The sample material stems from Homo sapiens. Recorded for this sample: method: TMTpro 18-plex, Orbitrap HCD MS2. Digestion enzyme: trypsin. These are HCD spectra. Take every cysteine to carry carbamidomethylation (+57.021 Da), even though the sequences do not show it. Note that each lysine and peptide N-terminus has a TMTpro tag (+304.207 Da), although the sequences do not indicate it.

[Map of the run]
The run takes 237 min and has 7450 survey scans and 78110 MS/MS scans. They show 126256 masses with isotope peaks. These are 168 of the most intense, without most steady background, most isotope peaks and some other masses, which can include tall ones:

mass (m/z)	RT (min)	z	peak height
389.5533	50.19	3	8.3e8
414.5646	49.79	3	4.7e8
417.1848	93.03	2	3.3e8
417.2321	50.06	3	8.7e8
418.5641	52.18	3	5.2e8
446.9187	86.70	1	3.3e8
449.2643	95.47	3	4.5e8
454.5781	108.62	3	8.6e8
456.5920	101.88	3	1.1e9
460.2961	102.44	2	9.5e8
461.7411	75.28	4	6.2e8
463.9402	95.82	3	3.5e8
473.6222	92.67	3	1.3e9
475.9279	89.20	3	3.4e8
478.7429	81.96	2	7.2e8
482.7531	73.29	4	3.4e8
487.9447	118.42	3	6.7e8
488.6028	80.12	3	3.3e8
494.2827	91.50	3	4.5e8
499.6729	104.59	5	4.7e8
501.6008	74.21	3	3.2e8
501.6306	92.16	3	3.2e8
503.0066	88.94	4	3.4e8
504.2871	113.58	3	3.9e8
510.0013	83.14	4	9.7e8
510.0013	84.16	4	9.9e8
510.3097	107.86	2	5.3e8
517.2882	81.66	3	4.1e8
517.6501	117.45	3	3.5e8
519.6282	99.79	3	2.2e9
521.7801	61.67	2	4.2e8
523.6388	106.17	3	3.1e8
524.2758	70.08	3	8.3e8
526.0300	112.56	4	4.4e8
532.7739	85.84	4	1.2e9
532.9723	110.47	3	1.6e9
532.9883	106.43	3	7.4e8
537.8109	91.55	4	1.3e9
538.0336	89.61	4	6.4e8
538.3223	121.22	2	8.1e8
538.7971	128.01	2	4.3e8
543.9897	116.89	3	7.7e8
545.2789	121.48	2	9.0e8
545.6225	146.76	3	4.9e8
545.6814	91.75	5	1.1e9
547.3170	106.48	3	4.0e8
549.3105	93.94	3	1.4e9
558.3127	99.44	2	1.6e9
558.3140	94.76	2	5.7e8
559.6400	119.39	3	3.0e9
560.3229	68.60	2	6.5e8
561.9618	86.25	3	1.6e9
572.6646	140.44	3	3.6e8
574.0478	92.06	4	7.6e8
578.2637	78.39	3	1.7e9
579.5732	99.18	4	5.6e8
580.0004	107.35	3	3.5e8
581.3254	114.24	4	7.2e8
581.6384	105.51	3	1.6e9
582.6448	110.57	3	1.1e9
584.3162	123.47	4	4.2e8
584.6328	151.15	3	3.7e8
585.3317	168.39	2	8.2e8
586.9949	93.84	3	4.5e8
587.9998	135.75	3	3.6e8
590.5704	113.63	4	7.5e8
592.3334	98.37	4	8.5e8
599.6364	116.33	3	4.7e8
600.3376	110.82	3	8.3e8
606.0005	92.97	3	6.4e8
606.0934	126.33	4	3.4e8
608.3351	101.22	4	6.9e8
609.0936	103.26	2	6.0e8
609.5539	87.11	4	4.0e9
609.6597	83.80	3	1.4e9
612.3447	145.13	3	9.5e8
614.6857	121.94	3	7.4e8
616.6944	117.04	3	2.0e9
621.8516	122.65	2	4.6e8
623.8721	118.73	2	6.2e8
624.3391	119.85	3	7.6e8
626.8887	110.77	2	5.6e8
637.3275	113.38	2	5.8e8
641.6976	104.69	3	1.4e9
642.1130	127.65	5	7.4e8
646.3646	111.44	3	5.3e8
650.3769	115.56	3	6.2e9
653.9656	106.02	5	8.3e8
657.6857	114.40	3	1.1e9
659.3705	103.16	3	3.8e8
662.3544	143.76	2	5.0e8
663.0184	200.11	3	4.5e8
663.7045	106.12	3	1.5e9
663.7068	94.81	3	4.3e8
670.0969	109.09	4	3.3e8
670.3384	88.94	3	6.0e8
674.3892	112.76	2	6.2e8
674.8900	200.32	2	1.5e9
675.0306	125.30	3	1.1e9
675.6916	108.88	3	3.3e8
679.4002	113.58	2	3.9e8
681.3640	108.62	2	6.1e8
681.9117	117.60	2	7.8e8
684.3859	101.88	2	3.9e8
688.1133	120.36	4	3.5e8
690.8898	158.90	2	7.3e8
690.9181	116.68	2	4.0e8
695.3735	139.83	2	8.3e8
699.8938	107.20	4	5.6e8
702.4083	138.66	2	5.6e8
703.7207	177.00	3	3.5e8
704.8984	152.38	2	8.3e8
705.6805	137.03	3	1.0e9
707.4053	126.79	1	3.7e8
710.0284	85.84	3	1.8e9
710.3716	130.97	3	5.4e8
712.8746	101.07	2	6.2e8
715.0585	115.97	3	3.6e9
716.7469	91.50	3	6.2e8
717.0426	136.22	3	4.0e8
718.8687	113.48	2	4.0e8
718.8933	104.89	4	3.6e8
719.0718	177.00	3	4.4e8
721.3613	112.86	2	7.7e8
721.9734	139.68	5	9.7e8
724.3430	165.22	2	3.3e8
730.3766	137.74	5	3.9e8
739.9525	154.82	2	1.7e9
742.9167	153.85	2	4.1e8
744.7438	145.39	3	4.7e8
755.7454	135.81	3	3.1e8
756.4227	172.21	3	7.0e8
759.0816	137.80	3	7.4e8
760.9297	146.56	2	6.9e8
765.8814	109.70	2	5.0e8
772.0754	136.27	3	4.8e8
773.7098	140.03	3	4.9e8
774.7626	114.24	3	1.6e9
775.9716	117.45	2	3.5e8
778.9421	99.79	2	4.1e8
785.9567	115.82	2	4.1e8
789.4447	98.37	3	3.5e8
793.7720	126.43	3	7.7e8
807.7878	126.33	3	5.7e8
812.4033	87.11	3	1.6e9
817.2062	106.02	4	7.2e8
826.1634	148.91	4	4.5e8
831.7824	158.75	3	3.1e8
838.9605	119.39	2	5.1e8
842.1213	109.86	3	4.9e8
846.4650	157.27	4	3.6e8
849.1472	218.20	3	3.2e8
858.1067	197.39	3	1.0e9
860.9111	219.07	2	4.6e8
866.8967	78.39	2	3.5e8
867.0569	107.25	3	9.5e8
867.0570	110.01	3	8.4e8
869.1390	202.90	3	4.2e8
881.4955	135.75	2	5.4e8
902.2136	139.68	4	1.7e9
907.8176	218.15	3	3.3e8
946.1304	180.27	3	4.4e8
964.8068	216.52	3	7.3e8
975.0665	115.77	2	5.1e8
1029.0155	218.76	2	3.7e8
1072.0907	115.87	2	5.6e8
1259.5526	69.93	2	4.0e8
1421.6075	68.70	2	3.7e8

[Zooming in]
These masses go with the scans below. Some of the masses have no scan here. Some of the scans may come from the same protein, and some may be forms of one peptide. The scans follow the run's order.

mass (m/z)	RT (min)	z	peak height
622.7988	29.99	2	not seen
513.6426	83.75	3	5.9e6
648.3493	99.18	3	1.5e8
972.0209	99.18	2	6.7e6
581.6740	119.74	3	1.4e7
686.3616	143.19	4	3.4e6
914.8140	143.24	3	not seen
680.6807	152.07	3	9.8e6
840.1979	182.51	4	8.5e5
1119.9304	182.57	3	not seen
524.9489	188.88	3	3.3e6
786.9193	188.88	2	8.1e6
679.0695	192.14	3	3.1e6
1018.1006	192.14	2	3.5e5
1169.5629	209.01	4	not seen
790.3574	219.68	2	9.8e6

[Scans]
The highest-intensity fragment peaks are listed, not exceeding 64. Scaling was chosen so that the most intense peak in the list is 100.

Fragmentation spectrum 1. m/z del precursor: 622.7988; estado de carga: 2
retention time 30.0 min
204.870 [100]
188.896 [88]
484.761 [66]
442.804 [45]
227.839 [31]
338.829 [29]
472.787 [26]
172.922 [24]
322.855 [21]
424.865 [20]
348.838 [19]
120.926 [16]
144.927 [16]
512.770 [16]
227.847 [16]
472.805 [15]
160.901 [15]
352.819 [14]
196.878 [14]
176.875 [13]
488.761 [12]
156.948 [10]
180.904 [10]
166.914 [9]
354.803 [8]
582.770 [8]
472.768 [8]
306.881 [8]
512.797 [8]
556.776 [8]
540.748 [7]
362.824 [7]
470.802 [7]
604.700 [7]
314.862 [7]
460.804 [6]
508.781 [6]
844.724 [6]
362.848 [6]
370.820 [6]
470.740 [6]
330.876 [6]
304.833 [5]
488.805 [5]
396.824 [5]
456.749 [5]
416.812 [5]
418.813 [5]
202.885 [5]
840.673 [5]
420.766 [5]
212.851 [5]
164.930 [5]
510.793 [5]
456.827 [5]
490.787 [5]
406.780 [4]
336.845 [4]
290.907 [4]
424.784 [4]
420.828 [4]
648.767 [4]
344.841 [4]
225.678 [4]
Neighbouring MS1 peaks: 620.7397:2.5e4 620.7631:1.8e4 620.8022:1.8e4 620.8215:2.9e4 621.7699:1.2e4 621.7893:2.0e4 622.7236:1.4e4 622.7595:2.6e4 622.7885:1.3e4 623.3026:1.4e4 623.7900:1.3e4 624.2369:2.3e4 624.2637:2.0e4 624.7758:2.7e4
Identified fragments: no ion series assigned
Match: unidentified

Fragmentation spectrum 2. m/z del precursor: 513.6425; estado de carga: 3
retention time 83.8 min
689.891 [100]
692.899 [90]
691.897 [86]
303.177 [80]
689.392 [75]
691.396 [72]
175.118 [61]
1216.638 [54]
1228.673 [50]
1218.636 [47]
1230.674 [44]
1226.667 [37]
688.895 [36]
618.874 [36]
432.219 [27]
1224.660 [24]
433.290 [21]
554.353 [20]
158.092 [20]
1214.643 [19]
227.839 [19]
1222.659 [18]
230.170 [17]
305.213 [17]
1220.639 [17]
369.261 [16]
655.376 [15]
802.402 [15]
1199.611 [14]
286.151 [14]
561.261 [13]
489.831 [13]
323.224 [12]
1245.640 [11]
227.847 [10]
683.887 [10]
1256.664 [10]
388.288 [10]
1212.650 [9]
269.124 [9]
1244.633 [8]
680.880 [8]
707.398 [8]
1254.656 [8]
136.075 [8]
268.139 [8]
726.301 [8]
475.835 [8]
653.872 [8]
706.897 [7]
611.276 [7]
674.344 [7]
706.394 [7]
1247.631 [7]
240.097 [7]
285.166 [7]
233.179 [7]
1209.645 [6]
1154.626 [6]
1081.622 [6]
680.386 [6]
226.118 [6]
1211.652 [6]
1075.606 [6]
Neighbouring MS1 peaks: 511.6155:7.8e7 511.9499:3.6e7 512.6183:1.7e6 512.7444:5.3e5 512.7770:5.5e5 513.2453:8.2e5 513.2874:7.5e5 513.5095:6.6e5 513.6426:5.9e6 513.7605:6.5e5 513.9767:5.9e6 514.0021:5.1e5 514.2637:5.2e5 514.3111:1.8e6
Identified fragments: 158.092 y(1)-NH3, 175.118 y(1), 268.139 y(6)+++, 285.166 y(2)-H2O, 286.151 y(2)-NH3, 303.177 y(2), 305.213 cleaved tag, 369.261 b(1)++, 432.219 y(3), 433.290 b(2)++, 489.831 b(3)++, 554.353 b(4)++, 561.261 y(4), 618.874 b(5)++, 674.344 y(5), 802.402 y(6)
Match: KQLEEQR
Chance of being right: 99%

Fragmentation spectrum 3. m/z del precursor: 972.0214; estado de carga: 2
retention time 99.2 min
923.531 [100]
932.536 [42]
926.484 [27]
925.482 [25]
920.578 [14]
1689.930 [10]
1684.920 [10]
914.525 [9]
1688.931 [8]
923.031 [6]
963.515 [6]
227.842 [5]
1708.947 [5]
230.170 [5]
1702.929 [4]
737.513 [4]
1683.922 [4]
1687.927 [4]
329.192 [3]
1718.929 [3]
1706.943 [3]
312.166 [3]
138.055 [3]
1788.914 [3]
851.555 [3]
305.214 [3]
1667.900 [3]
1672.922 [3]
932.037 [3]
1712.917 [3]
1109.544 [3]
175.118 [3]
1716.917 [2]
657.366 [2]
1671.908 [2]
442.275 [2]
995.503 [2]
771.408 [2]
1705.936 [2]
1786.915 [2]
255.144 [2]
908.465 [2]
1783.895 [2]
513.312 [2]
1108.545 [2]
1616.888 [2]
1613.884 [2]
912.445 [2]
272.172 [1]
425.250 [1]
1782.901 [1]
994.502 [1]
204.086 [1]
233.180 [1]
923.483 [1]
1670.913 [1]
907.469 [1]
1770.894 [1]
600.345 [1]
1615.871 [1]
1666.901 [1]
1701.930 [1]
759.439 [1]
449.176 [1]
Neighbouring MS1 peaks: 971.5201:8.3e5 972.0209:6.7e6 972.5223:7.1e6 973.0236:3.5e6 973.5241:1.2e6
Identified fragments: 175.118 y(1), 255.144 y(2)-NH3, 272.172 y(2), 305.214 cleaved tag, 312.166 y(3)-NH3, 329.192 y(3), 425.250 y(4)-NH3, 442.275 y(4), 513.312 y(5), 600.345 y(6), 657.366 y(7), 737.513 b(1), 771.408 y(8), 851.555 b(2), 907.469 y(10)-H2O, 920.578 b(3)-H3PO4, 923.031 p-H3PO4++, 925.482 y(10), 926.484 y(10) iso1, 994.502 y(11)-H3PO4, 1108.545 y(12)-H3PO4
Match: KNS[Phospho]PGNGSALGPR
Chance of being right: 99%

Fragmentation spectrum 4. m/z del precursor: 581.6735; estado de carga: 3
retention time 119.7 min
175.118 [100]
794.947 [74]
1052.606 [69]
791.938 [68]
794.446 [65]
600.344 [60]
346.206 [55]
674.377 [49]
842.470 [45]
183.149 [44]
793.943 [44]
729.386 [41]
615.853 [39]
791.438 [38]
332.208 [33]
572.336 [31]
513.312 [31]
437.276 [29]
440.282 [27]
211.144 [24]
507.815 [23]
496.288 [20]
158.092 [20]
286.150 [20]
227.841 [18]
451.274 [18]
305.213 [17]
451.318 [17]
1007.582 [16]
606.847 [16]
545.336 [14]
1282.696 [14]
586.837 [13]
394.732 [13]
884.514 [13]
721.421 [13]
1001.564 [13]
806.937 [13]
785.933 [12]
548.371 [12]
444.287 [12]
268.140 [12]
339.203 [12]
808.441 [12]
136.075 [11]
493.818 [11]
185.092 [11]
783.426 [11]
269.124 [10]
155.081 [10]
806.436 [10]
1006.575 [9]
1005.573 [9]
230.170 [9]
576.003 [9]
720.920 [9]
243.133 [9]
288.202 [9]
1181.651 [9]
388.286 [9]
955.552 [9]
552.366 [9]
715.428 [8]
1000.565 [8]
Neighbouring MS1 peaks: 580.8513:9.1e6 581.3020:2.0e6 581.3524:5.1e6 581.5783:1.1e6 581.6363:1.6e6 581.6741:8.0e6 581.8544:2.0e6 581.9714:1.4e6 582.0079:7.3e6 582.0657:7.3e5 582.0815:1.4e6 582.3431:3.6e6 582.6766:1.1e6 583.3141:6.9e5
Identified fragments: 158.092 y(1)-NH3, 175.118 y(1), 183.149 internal PI-CO, 185.092 internal SP, 211.144 internal PI, 243.133 internal LE, 286.150 y(2)-NH3, 305.213 cleaved tag, 339.203 internal PLQ, 346.206 b(3)++, 394.732 b(4)++, 451.274 b(5)++, 496.288 y(4)-NH3, 507.815 b(6)++, 513.312 y(4), 545.336 b(2)-NH3, 572.336 b(7)++, 576.003 p-NH3+++, 600.344 y(5), 606.847 b(8)-H2O++, 615.853 b(8)++, 674.377 b(3)-NH3, 720.920 b(10)++, 721.421 b(10)++ iso1, 729.386 y(6), 842.470 y(7), 884.514 b(5)-NH3, 955.552 y(8), 1052.606 y(9), 1181.651 y(10), 1282.696 y(11)
Match: RTEPILESPLQR
Chance of being right: 99%

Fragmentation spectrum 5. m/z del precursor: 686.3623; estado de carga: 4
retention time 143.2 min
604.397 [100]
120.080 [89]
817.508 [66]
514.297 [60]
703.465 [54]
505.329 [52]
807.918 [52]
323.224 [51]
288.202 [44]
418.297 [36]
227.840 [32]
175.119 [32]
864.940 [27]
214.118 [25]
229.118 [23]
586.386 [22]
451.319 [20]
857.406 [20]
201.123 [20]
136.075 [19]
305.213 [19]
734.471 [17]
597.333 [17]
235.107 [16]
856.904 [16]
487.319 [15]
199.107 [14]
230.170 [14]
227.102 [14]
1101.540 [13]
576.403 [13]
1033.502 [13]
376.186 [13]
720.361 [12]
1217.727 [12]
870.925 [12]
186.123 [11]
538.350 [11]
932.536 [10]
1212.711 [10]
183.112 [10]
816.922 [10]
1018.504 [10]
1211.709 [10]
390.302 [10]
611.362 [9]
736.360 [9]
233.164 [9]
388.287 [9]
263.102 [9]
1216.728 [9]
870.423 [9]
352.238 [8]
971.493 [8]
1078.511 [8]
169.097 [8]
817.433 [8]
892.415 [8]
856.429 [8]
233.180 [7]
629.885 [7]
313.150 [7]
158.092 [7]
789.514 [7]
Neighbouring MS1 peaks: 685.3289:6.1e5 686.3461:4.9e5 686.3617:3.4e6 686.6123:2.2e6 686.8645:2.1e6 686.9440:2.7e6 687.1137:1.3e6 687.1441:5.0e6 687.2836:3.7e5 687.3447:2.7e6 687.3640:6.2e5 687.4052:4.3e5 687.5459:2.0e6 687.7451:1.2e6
Identified fragments: 158.092 y(1)-NH3, 175.119 y(1), 186.123 internal VN-CO, 199.107 internal PT, 214.118 internal VN, 227.102 internal PE, 288.202 y(2), 305.213 cleaved tag, 313.150 internal NPT, 390.302 a(1), 418.297 b(1), 487.319 b(2)-H2O, 505.329 b(2), 514.297 y(4), 576.403 a(3), 586.386 b(3)-H2O, 597.333 y(5)-H3PO4, 604.397 b(3), 703.465 b(4), 789.514 a(5), 807.918 y(14)-H3PO4++, 817.508 b(5), 856.904 y(14)++, 857.406 y(14)++ iso1, 864.940 y(15)-H3PO4++, 971.493 y(17)-H3PO4++, 1033.502 y(9)-H3PO4
Match: ISVVNVNPTNIRPHSDT[Phospho]PEIR
Chance of being right: 95%

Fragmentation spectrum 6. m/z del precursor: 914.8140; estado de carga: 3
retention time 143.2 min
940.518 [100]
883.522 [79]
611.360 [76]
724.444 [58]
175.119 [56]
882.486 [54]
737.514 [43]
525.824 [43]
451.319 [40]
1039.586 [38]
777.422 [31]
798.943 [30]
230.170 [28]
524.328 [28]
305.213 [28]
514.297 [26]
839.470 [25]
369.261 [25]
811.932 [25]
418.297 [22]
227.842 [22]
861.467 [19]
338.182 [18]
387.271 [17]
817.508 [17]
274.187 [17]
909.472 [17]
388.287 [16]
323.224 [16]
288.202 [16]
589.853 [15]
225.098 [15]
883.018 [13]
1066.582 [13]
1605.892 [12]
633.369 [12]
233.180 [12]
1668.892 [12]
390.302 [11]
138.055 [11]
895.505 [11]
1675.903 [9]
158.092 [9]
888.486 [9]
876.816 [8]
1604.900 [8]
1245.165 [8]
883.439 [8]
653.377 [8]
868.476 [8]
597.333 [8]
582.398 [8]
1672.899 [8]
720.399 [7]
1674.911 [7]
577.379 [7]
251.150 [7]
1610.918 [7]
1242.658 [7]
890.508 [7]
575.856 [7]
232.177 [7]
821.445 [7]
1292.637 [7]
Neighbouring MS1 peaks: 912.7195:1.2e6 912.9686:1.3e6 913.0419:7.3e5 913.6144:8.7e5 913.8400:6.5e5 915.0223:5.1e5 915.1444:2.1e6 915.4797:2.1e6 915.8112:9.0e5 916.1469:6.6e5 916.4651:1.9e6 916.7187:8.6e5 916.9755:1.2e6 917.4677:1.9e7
Same neutral mass as scan 5, at another charge and at about the same time. Shared peaks include scan 5's b(1), b(5), y(1), y(2) and y(4).
Identified fragments: 158.092 y(1)-NH3, 175.119 y(1), 288.202 y(2), 305.213 cleaved tag, 390.302 a(1), 418.297 b(1), 514.297 y(4), 597.333 y(5)-H3PO4, 817.508 b(5)
Match: ISVVNVNPTNIRPHSDT[Phospho]PEIR
Chance of being right: 75%
Also possible: ISVVNVNPTNIRPHS[Phospho]DTPEIR (confidence 10%); something else (confidence 15%)
Localization is not certain.

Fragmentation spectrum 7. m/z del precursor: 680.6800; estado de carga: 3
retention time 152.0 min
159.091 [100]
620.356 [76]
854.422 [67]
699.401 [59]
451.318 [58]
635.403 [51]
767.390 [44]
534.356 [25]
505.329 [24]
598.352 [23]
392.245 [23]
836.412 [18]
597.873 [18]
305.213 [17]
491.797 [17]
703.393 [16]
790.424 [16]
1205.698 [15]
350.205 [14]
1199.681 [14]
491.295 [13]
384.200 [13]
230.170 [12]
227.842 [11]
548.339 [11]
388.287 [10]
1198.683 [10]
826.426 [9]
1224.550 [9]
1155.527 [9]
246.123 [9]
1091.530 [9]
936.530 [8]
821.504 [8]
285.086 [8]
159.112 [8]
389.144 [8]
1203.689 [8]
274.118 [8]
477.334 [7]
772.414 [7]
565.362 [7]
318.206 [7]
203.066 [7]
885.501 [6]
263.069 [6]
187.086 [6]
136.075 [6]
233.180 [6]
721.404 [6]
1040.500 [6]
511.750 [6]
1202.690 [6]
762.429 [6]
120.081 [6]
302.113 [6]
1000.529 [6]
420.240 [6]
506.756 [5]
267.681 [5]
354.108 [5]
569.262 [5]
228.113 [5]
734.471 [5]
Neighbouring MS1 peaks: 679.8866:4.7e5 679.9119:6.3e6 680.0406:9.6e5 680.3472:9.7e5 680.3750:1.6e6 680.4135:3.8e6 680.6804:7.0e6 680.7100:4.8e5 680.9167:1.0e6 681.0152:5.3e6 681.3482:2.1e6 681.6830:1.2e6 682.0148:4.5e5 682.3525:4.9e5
Identified fragments: 159.091 immonium W, 203.066 internal DS, 246.123 internal SW-CO, 263.069 internal DM[Oxidation], 274.118 internal SW, 302.113 internal WD, 305.213 cleaved tag, 318.206 y(3)-CH4SO++, 350.205 y(3)++, 389.144 internal SWD, 392.245 b(1), 451.318 y(1), 477.334 a(2), 505.329 b(2), 534.356 y(2)-CH4SO, 598.352 y(2), 620.356 b(3), 635.403 y(3)-CH4SO, 699.401 y(3), 703.393 b(4)-CH4SO, 734.471 y(4)-CH4SO, 767.390 b(4), 790.424 b(5)-CH4SO, 821.504 y(5)-CH4SO, 826.426 a(5), 836.412 b(5)-H2O, 854.422 b(5), 885.501 y(5), 936.530 y(6)-CH4SO, 1000.529 y(6), 1040.500 b(6), 1091.530 b(7)-CH4SO, 1155.527 b(7), 1224.550 b(8)-H2O
Match: SIDM[Oxidation]SWDSVTM[Oxidation]K
Chance of being right: 99%

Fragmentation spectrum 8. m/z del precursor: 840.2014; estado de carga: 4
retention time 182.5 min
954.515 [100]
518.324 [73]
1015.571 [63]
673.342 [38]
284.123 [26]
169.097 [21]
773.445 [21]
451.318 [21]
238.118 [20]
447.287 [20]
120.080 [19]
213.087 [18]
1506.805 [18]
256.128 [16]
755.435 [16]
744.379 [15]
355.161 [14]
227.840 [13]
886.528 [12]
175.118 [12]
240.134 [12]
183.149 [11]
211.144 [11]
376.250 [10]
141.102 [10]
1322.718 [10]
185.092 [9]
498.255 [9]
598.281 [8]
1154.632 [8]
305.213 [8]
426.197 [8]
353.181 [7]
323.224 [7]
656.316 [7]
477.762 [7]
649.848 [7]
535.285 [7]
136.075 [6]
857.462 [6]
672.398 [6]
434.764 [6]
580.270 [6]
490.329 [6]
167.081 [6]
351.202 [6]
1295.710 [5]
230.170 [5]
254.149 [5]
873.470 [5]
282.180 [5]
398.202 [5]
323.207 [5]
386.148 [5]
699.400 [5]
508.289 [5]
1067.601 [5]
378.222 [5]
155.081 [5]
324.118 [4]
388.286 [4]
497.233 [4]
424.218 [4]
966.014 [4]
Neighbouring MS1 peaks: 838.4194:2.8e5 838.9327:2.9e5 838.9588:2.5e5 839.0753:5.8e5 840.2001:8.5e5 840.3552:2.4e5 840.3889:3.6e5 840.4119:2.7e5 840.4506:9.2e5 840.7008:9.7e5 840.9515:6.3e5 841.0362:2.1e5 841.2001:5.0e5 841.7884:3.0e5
Identified fragments: 141.102 internal AP-CO, 155.081 internal PG, 167.081 internal PS-H2O, 169.097 internal AP, 175.118 y(1), 183.149 internal LP-CO, 185.092 internal PS, 211.144 internal LP, 213.087 internal PD, 238.118 internal PGT-H2O, 240.134 internal AAP, 256.128 internal PGT, 282.180 internal PLA, 284.123 internal PDA, 305.213 cleaved tag, 353.181 internal APSP, 355.161 internal PDAA, 376.250 b(1), 386.148 internal APGC, 424.218 internal PAAPS, 426.197 internal PDAAA, 447.287 b(2), 477.762 y(9)++, 490.329 a(3), 497.233 internal PDAAAA, 498.255 internal PGTLE, 518.324 b(3), 656.316 y(6)-NH3, 672.398 b(5), 673.342 y(6), 744.379 y(7), 755.435 b(6)-H2O, 773.445 b(6), 857.462 y(8), 873.470 y(18)++, 886.528 b(7), 954.515 y(9), 1015.571 b(8), 1067.601 y(10), 1154.632 y(11), 1322.718 y(13), 1506.805 y(15)
Match: AAAPGTLEPDAAAATPAAPSPASLPLAPGCALR
Chance of being right: 99%

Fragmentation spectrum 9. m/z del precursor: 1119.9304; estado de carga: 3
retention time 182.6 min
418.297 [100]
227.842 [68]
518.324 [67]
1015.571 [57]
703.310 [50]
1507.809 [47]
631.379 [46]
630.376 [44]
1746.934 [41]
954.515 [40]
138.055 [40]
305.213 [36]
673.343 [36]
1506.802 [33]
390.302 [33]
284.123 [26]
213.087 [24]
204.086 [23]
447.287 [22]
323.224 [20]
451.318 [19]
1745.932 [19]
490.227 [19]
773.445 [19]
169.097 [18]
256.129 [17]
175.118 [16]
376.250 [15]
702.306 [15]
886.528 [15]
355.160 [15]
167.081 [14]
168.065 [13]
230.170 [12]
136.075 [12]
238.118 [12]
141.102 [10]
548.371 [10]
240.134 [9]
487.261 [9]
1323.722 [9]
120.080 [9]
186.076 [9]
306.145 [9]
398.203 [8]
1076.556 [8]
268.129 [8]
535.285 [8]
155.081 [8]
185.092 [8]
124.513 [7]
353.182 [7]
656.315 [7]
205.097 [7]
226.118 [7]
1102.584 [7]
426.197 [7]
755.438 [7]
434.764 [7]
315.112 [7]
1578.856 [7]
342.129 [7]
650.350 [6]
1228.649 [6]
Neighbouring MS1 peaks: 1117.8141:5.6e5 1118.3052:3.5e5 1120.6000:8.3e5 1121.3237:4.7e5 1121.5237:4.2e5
Same neutral mass as scan 8, in a different charge state and at about the same time. The peaks in common include scan 8's b(3), b(6), b(7), b(8), y(1), y(6), y(9) and y(15).
Identified fragments: 175.118 y(1), 226.118 internal APG, 238.118 internal PGT-H2O, 240.134 internal AAP, 256.129 internal PGT, 284.123 internal PDA, 305.213 cleaved tag, 315.112 internal PGC, 342.129 internal EPD, 353.182 internal APSP, 355.160 internal PDAA, 376.250 b(1), 426.197 internal PDAAA, 447.287 b(2), 518.324 b(3), 656.315 y(6)-NH3, 673.343 y(6), 755.438 b(6)-H2O, 773.445 b(6), 886.528 b(7), 954.515 y(9), 1015.571 b(8), 1506.802 y(15), 1507.809 y(15) iso1, 1745.932 y(18)
Match: AAAPGTLEPDAAAATPAAPSPASLPLAPGCALR
Chance of being right: 90%

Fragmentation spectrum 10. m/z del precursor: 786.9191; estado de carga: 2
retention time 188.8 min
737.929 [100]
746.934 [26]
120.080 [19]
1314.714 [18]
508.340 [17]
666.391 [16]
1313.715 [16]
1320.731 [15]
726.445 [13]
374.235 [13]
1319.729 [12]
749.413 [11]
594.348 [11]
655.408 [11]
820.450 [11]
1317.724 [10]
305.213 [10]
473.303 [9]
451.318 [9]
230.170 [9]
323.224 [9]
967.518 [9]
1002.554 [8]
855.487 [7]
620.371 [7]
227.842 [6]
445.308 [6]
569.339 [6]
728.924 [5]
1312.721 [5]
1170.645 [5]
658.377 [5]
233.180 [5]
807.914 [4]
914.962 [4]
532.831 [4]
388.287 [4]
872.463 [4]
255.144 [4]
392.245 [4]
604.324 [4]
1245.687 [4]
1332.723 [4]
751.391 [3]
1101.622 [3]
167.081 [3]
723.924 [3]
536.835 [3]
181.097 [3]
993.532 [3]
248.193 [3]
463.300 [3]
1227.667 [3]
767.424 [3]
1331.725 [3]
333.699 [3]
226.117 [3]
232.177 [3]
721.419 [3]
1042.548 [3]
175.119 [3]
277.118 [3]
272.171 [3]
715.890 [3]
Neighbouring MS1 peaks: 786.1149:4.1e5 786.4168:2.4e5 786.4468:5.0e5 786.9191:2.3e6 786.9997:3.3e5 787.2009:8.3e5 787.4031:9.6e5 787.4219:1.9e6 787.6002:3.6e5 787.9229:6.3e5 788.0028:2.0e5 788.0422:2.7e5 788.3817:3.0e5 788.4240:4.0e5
Identified fragments: 120.080 immonium F, 277.118 internal FE, 305.213 cleaved tag, 451.318 y(1), 473.303 b(2)-H3PO4, 508.340 y(2), 620.371 b(3)-H3PO4, 655.408 y(3), 726.445 y(4), 737.929 p-H3PO4++, 749.413 b(4)-H3PO4, 820.450 b(5)-H3PO4, 855.487 y(5), 967.518 b(6)-H3PO4, 1002.554 y(6), 1101.622 y(7)
Match: S[Phospho]VFEAFGK
Chance of being right: 99%

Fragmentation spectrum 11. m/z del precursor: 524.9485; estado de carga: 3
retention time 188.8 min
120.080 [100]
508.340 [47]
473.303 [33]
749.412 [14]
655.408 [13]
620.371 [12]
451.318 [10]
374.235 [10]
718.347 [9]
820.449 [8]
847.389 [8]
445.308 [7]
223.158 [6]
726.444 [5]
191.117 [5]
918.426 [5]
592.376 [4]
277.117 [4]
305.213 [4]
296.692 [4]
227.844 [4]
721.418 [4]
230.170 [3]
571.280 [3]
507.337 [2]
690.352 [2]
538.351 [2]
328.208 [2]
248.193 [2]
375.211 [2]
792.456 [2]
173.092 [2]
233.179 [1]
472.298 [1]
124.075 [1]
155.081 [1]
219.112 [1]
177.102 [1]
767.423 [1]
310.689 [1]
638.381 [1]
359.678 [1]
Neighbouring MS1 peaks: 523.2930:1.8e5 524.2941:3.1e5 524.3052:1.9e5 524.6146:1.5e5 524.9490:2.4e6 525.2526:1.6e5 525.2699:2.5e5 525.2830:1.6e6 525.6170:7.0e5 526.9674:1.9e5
Same neutral mass as scan 10, in a different charge state and at about the same time. Recurring here: that scan's y(1), y(2), y(3) and y(4).
Identified fragments: 120.080 immonium F, 191.117 internal AF-CO, 219.112 internal AF, 277.117 internal FE, 305.213 cleaved tag, 328.208 y(3)++, 451.318 y(1), 473.303 b(2)-H3PO4, 508.340 y(2), 571.280 b(2), 620.371 b(3)-H3PO4, 638.381 y(3)-NH3, 655.408 y(3), 690.352 a(3), 718.347 b(3), 726.444 y(4), 749.412 b(4)-H3PO4, 820.449 b(5)-H3PO4, 847.389 b(4), 918.426 b(5)
Match: S[Phospho]VFEAFGK
Chance of being right: 99%

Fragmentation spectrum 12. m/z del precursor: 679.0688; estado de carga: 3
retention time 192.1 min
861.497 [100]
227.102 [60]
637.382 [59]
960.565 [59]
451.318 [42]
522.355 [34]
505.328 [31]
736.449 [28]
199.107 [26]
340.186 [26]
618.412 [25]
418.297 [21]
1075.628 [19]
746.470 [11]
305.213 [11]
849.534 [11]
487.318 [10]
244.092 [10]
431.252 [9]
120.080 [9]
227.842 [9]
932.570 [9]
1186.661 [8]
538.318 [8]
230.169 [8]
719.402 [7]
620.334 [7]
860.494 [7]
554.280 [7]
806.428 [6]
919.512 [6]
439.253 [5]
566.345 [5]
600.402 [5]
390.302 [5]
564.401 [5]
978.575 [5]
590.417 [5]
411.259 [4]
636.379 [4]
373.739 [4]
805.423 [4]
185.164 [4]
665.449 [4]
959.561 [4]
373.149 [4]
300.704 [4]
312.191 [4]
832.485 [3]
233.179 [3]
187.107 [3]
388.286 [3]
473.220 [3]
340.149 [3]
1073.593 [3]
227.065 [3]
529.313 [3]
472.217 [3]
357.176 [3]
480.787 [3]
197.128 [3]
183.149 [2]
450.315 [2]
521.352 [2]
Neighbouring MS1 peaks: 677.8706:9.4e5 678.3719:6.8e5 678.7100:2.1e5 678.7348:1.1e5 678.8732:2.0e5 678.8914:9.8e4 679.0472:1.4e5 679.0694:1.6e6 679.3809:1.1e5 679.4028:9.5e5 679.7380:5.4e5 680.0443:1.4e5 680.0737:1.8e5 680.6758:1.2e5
Identified fragments: 197.128 internal VP, 199.107 internal PE-CO, 227.102 internal PE, 244.092 internal QD, 305.213 cleaved tag, 340.186 internal PEL, 357.176 internal LQD, 390.302 a(1), 418.297 b(1), 439.253 internal VPEL, 451.318 y(1), 480.787 y(6)-H2O++, 487.318 b(2)-H2O, 505.328 b(2), 522.355 y(2), 529.313 y(7)-H2O++, 538.318 y(7)++, 554.280 internal PELVD, 590.417 a(3), 600.402 b(3)-H2O, 618.412 b(3), 637.382 y(3), 736.449 y(4), 746.470 b(4), 849.534 y(5), 861.497 b(5), 932.570 a(6), 960.565 b(6), 978.575 y(6), 1075.628 y(7), 1186.661 b(8)
Match: LSLQDVPELVDAK
Chance of being right: 99%

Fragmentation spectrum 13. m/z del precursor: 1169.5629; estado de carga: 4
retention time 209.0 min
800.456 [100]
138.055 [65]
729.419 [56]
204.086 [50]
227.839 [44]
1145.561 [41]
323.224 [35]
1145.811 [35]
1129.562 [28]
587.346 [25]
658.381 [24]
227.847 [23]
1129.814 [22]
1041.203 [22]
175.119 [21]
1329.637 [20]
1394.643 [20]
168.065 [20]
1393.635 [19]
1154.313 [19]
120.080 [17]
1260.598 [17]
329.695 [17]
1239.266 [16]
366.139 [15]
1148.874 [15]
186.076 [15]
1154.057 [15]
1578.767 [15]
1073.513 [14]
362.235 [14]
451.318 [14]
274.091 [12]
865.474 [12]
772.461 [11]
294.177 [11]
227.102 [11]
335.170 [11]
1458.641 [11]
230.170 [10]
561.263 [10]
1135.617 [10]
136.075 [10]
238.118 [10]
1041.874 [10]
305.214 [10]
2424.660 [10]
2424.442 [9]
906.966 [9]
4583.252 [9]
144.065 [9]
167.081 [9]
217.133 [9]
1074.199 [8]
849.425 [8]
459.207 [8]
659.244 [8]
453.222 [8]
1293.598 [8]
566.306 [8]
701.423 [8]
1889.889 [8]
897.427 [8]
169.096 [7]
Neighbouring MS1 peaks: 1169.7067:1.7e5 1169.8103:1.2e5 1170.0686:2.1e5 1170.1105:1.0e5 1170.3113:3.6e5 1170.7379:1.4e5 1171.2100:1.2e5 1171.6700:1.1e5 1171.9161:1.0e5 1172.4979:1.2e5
Identified fragments: 120.080 immonium F, 175.119 y(1), 294.177 y(4)++, 329.695 y(5)++, 587.346 y(4), 658.381 y(5), 701.423 b(4)-NH3, 729.419 y(6)
Match: QTIAHQQQQLTNLQM[Oxidation]AAVTMGFGDPLS[Phospho]PLQS[Phospho]MAAQRQR
Chance of being right: 15%
Also possible: QTIAHQQQQLT[Phospho]NLQM[Oxidation]AAVTMGFGDPLS[Phospho]PLQSMAAQRQR (confidence 10%); QTIAHQQQQLTNLQM[Oxidation]AAVT[Phospho]MGFGDPLS[Phospho]PLQSMAAQRQR (confidence 5%); QT[Phospho]IAHQQQQLTNLQM[Oxidation]AAVTMGFGDPLS[Phospho]PLQSMAAQRQR (confidence 5%); something else (confidence 65%)
Localization is not certain.

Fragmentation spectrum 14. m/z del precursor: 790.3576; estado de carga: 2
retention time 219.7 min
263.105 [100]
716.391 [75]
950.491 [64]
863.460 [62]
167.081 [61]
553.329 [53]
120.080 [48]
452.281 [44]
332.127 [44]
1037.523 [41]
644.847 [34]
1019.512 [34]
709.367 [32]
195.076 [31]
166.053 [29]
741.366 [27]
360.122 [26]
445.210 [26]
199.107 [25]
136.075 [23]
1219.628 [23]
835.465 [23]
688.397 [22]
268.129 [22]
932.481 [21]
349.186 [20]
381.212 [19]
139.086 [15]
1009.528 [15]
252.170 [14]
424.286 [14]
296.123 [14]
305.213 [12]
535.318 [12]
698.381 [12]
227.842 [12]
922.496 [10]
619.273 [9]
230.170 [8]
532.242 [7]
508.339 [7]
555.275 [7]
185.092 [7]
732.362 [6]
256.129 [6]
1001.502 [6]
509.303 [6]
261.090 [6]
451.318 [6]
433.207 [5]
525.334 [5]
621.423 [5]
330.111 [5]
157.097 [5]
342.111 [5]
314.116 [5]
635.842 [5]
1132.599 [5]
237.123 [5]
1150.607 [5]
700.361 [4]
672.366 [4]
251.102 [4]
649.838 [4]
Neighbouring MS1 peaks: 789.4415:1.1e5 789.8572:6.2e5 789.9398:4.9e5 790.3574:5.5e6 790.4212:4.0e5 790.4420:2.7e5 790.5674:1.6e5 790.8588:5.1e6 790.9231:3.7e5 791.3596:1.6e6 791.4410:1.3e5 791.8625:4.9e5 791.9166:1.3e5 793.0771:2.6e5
Identified fragments: 120.080 immonium F, 136.075 immonium Y, 166.053 y(1), 199.107 y(2)-CH4SO, 263.105 y(2), 305.213 cleaved tag, 332.127 y(3)-H3PO4, 424.286 a(1), 445.210 y(4)-H3PO4, 452.281 b(1), 525.334 a(2), 532.242 y(5)-H3PO4, 535.318 b(2)-H2O, 553.329 b(2), 619.273 y(6)-H3PO4, 688.397 a(3), 698.381 b(3)-H2O, 716.391 b(3), 741.366 p-H3PO4++, 835.465 a(4), 863.460 b(4), 922.496 a(5), 932.481 b(5)-H2O, 950.491 b(5), 1009.528 a(6), 1019.512 b(6)-H2O, 1037.523 b(6), 1132.599 b(7)-H2O, 1150.607 b(7), 1219.628 b(8)-H3PO4
Match: FTYFSSLS[Phospho]PM[Oxidation]
Chance of being right: 99%

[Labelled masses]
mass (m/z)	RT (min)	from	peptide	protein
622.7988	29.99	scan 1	unlabelled	-
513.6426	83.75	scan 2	KQLEEQR	TNIK (or a close relative)
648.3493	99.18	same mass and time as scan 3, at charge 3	KNS[Phospho]PGNGSALGPR	TNIK
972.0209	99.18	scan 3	KNS[Phospho]PGNGSALGPR	TNIK
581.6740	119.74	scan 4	RTEPILESPLQR	TNIK
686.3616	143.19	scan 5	ISVVNVNPTNIRPHSDT[Phospho]PEIR	TNIK
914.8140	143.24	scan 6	ISVVNVNPTNIRPHSDT[Phospho]PEIR (site uncertain)	TNIK
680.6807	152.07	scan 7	SIDM[Oxidation]SWDSVTM[Oxidation]K	PUF60
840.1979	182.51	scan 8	AAAPGTLEPDAAAATPAAPSPASLPLAPGCALR	RFLNB
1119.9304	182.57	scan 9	AAAPGTLEPDAAAATPAAPSPASLPLAPGCALR	RFLNB
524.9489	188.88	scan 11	S[Phospho]VFEAFGK	PUF60
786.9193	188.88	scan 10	S[Phospho]VFEAFGK	PUF60
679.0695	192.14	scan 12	LSLQDVPELVDAK	RFLNB
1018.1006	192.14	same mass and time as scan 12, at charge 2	LSLQDVPELVDAK	RFLNB
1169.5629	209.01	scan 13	QTIAHQQQQLTNLQM[Oxidation]AAVTMGFGDPLS[Phospho]PLQS[Phospho]MAAQRQR (only a guess)	PUF60, if the peptide is right
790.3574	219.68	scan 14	FTYFSSLS[Phospho]PM[Oxidation]	C1orf198

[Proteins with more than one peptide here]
- Scans 2, 3, 4, 5 and 6: 4 peptides of TRAF2 and NCK-interacting protein kinase (TNIK, Q9UKE5). These scans cover residues 478-484, 686-698, 713-724 and 1020-1040 of its 1360 residues. 1 of the peptides could also come from a close relative.
- Scans 7, 10 and 11: 2 peptides of Poly(U)-binding-splicing factor PUF60 (PUF60, Q9UHX1). These scans cover residues 157-168 and 244-251 of its 559 residues. Scan 13 may belong here too.
- Scans 8, 9 and 12: 2 peptides of Refilin-B (RFLNB, Q8N5W9). These scans cover residues 5-17 and 52-84 of its 214 residues.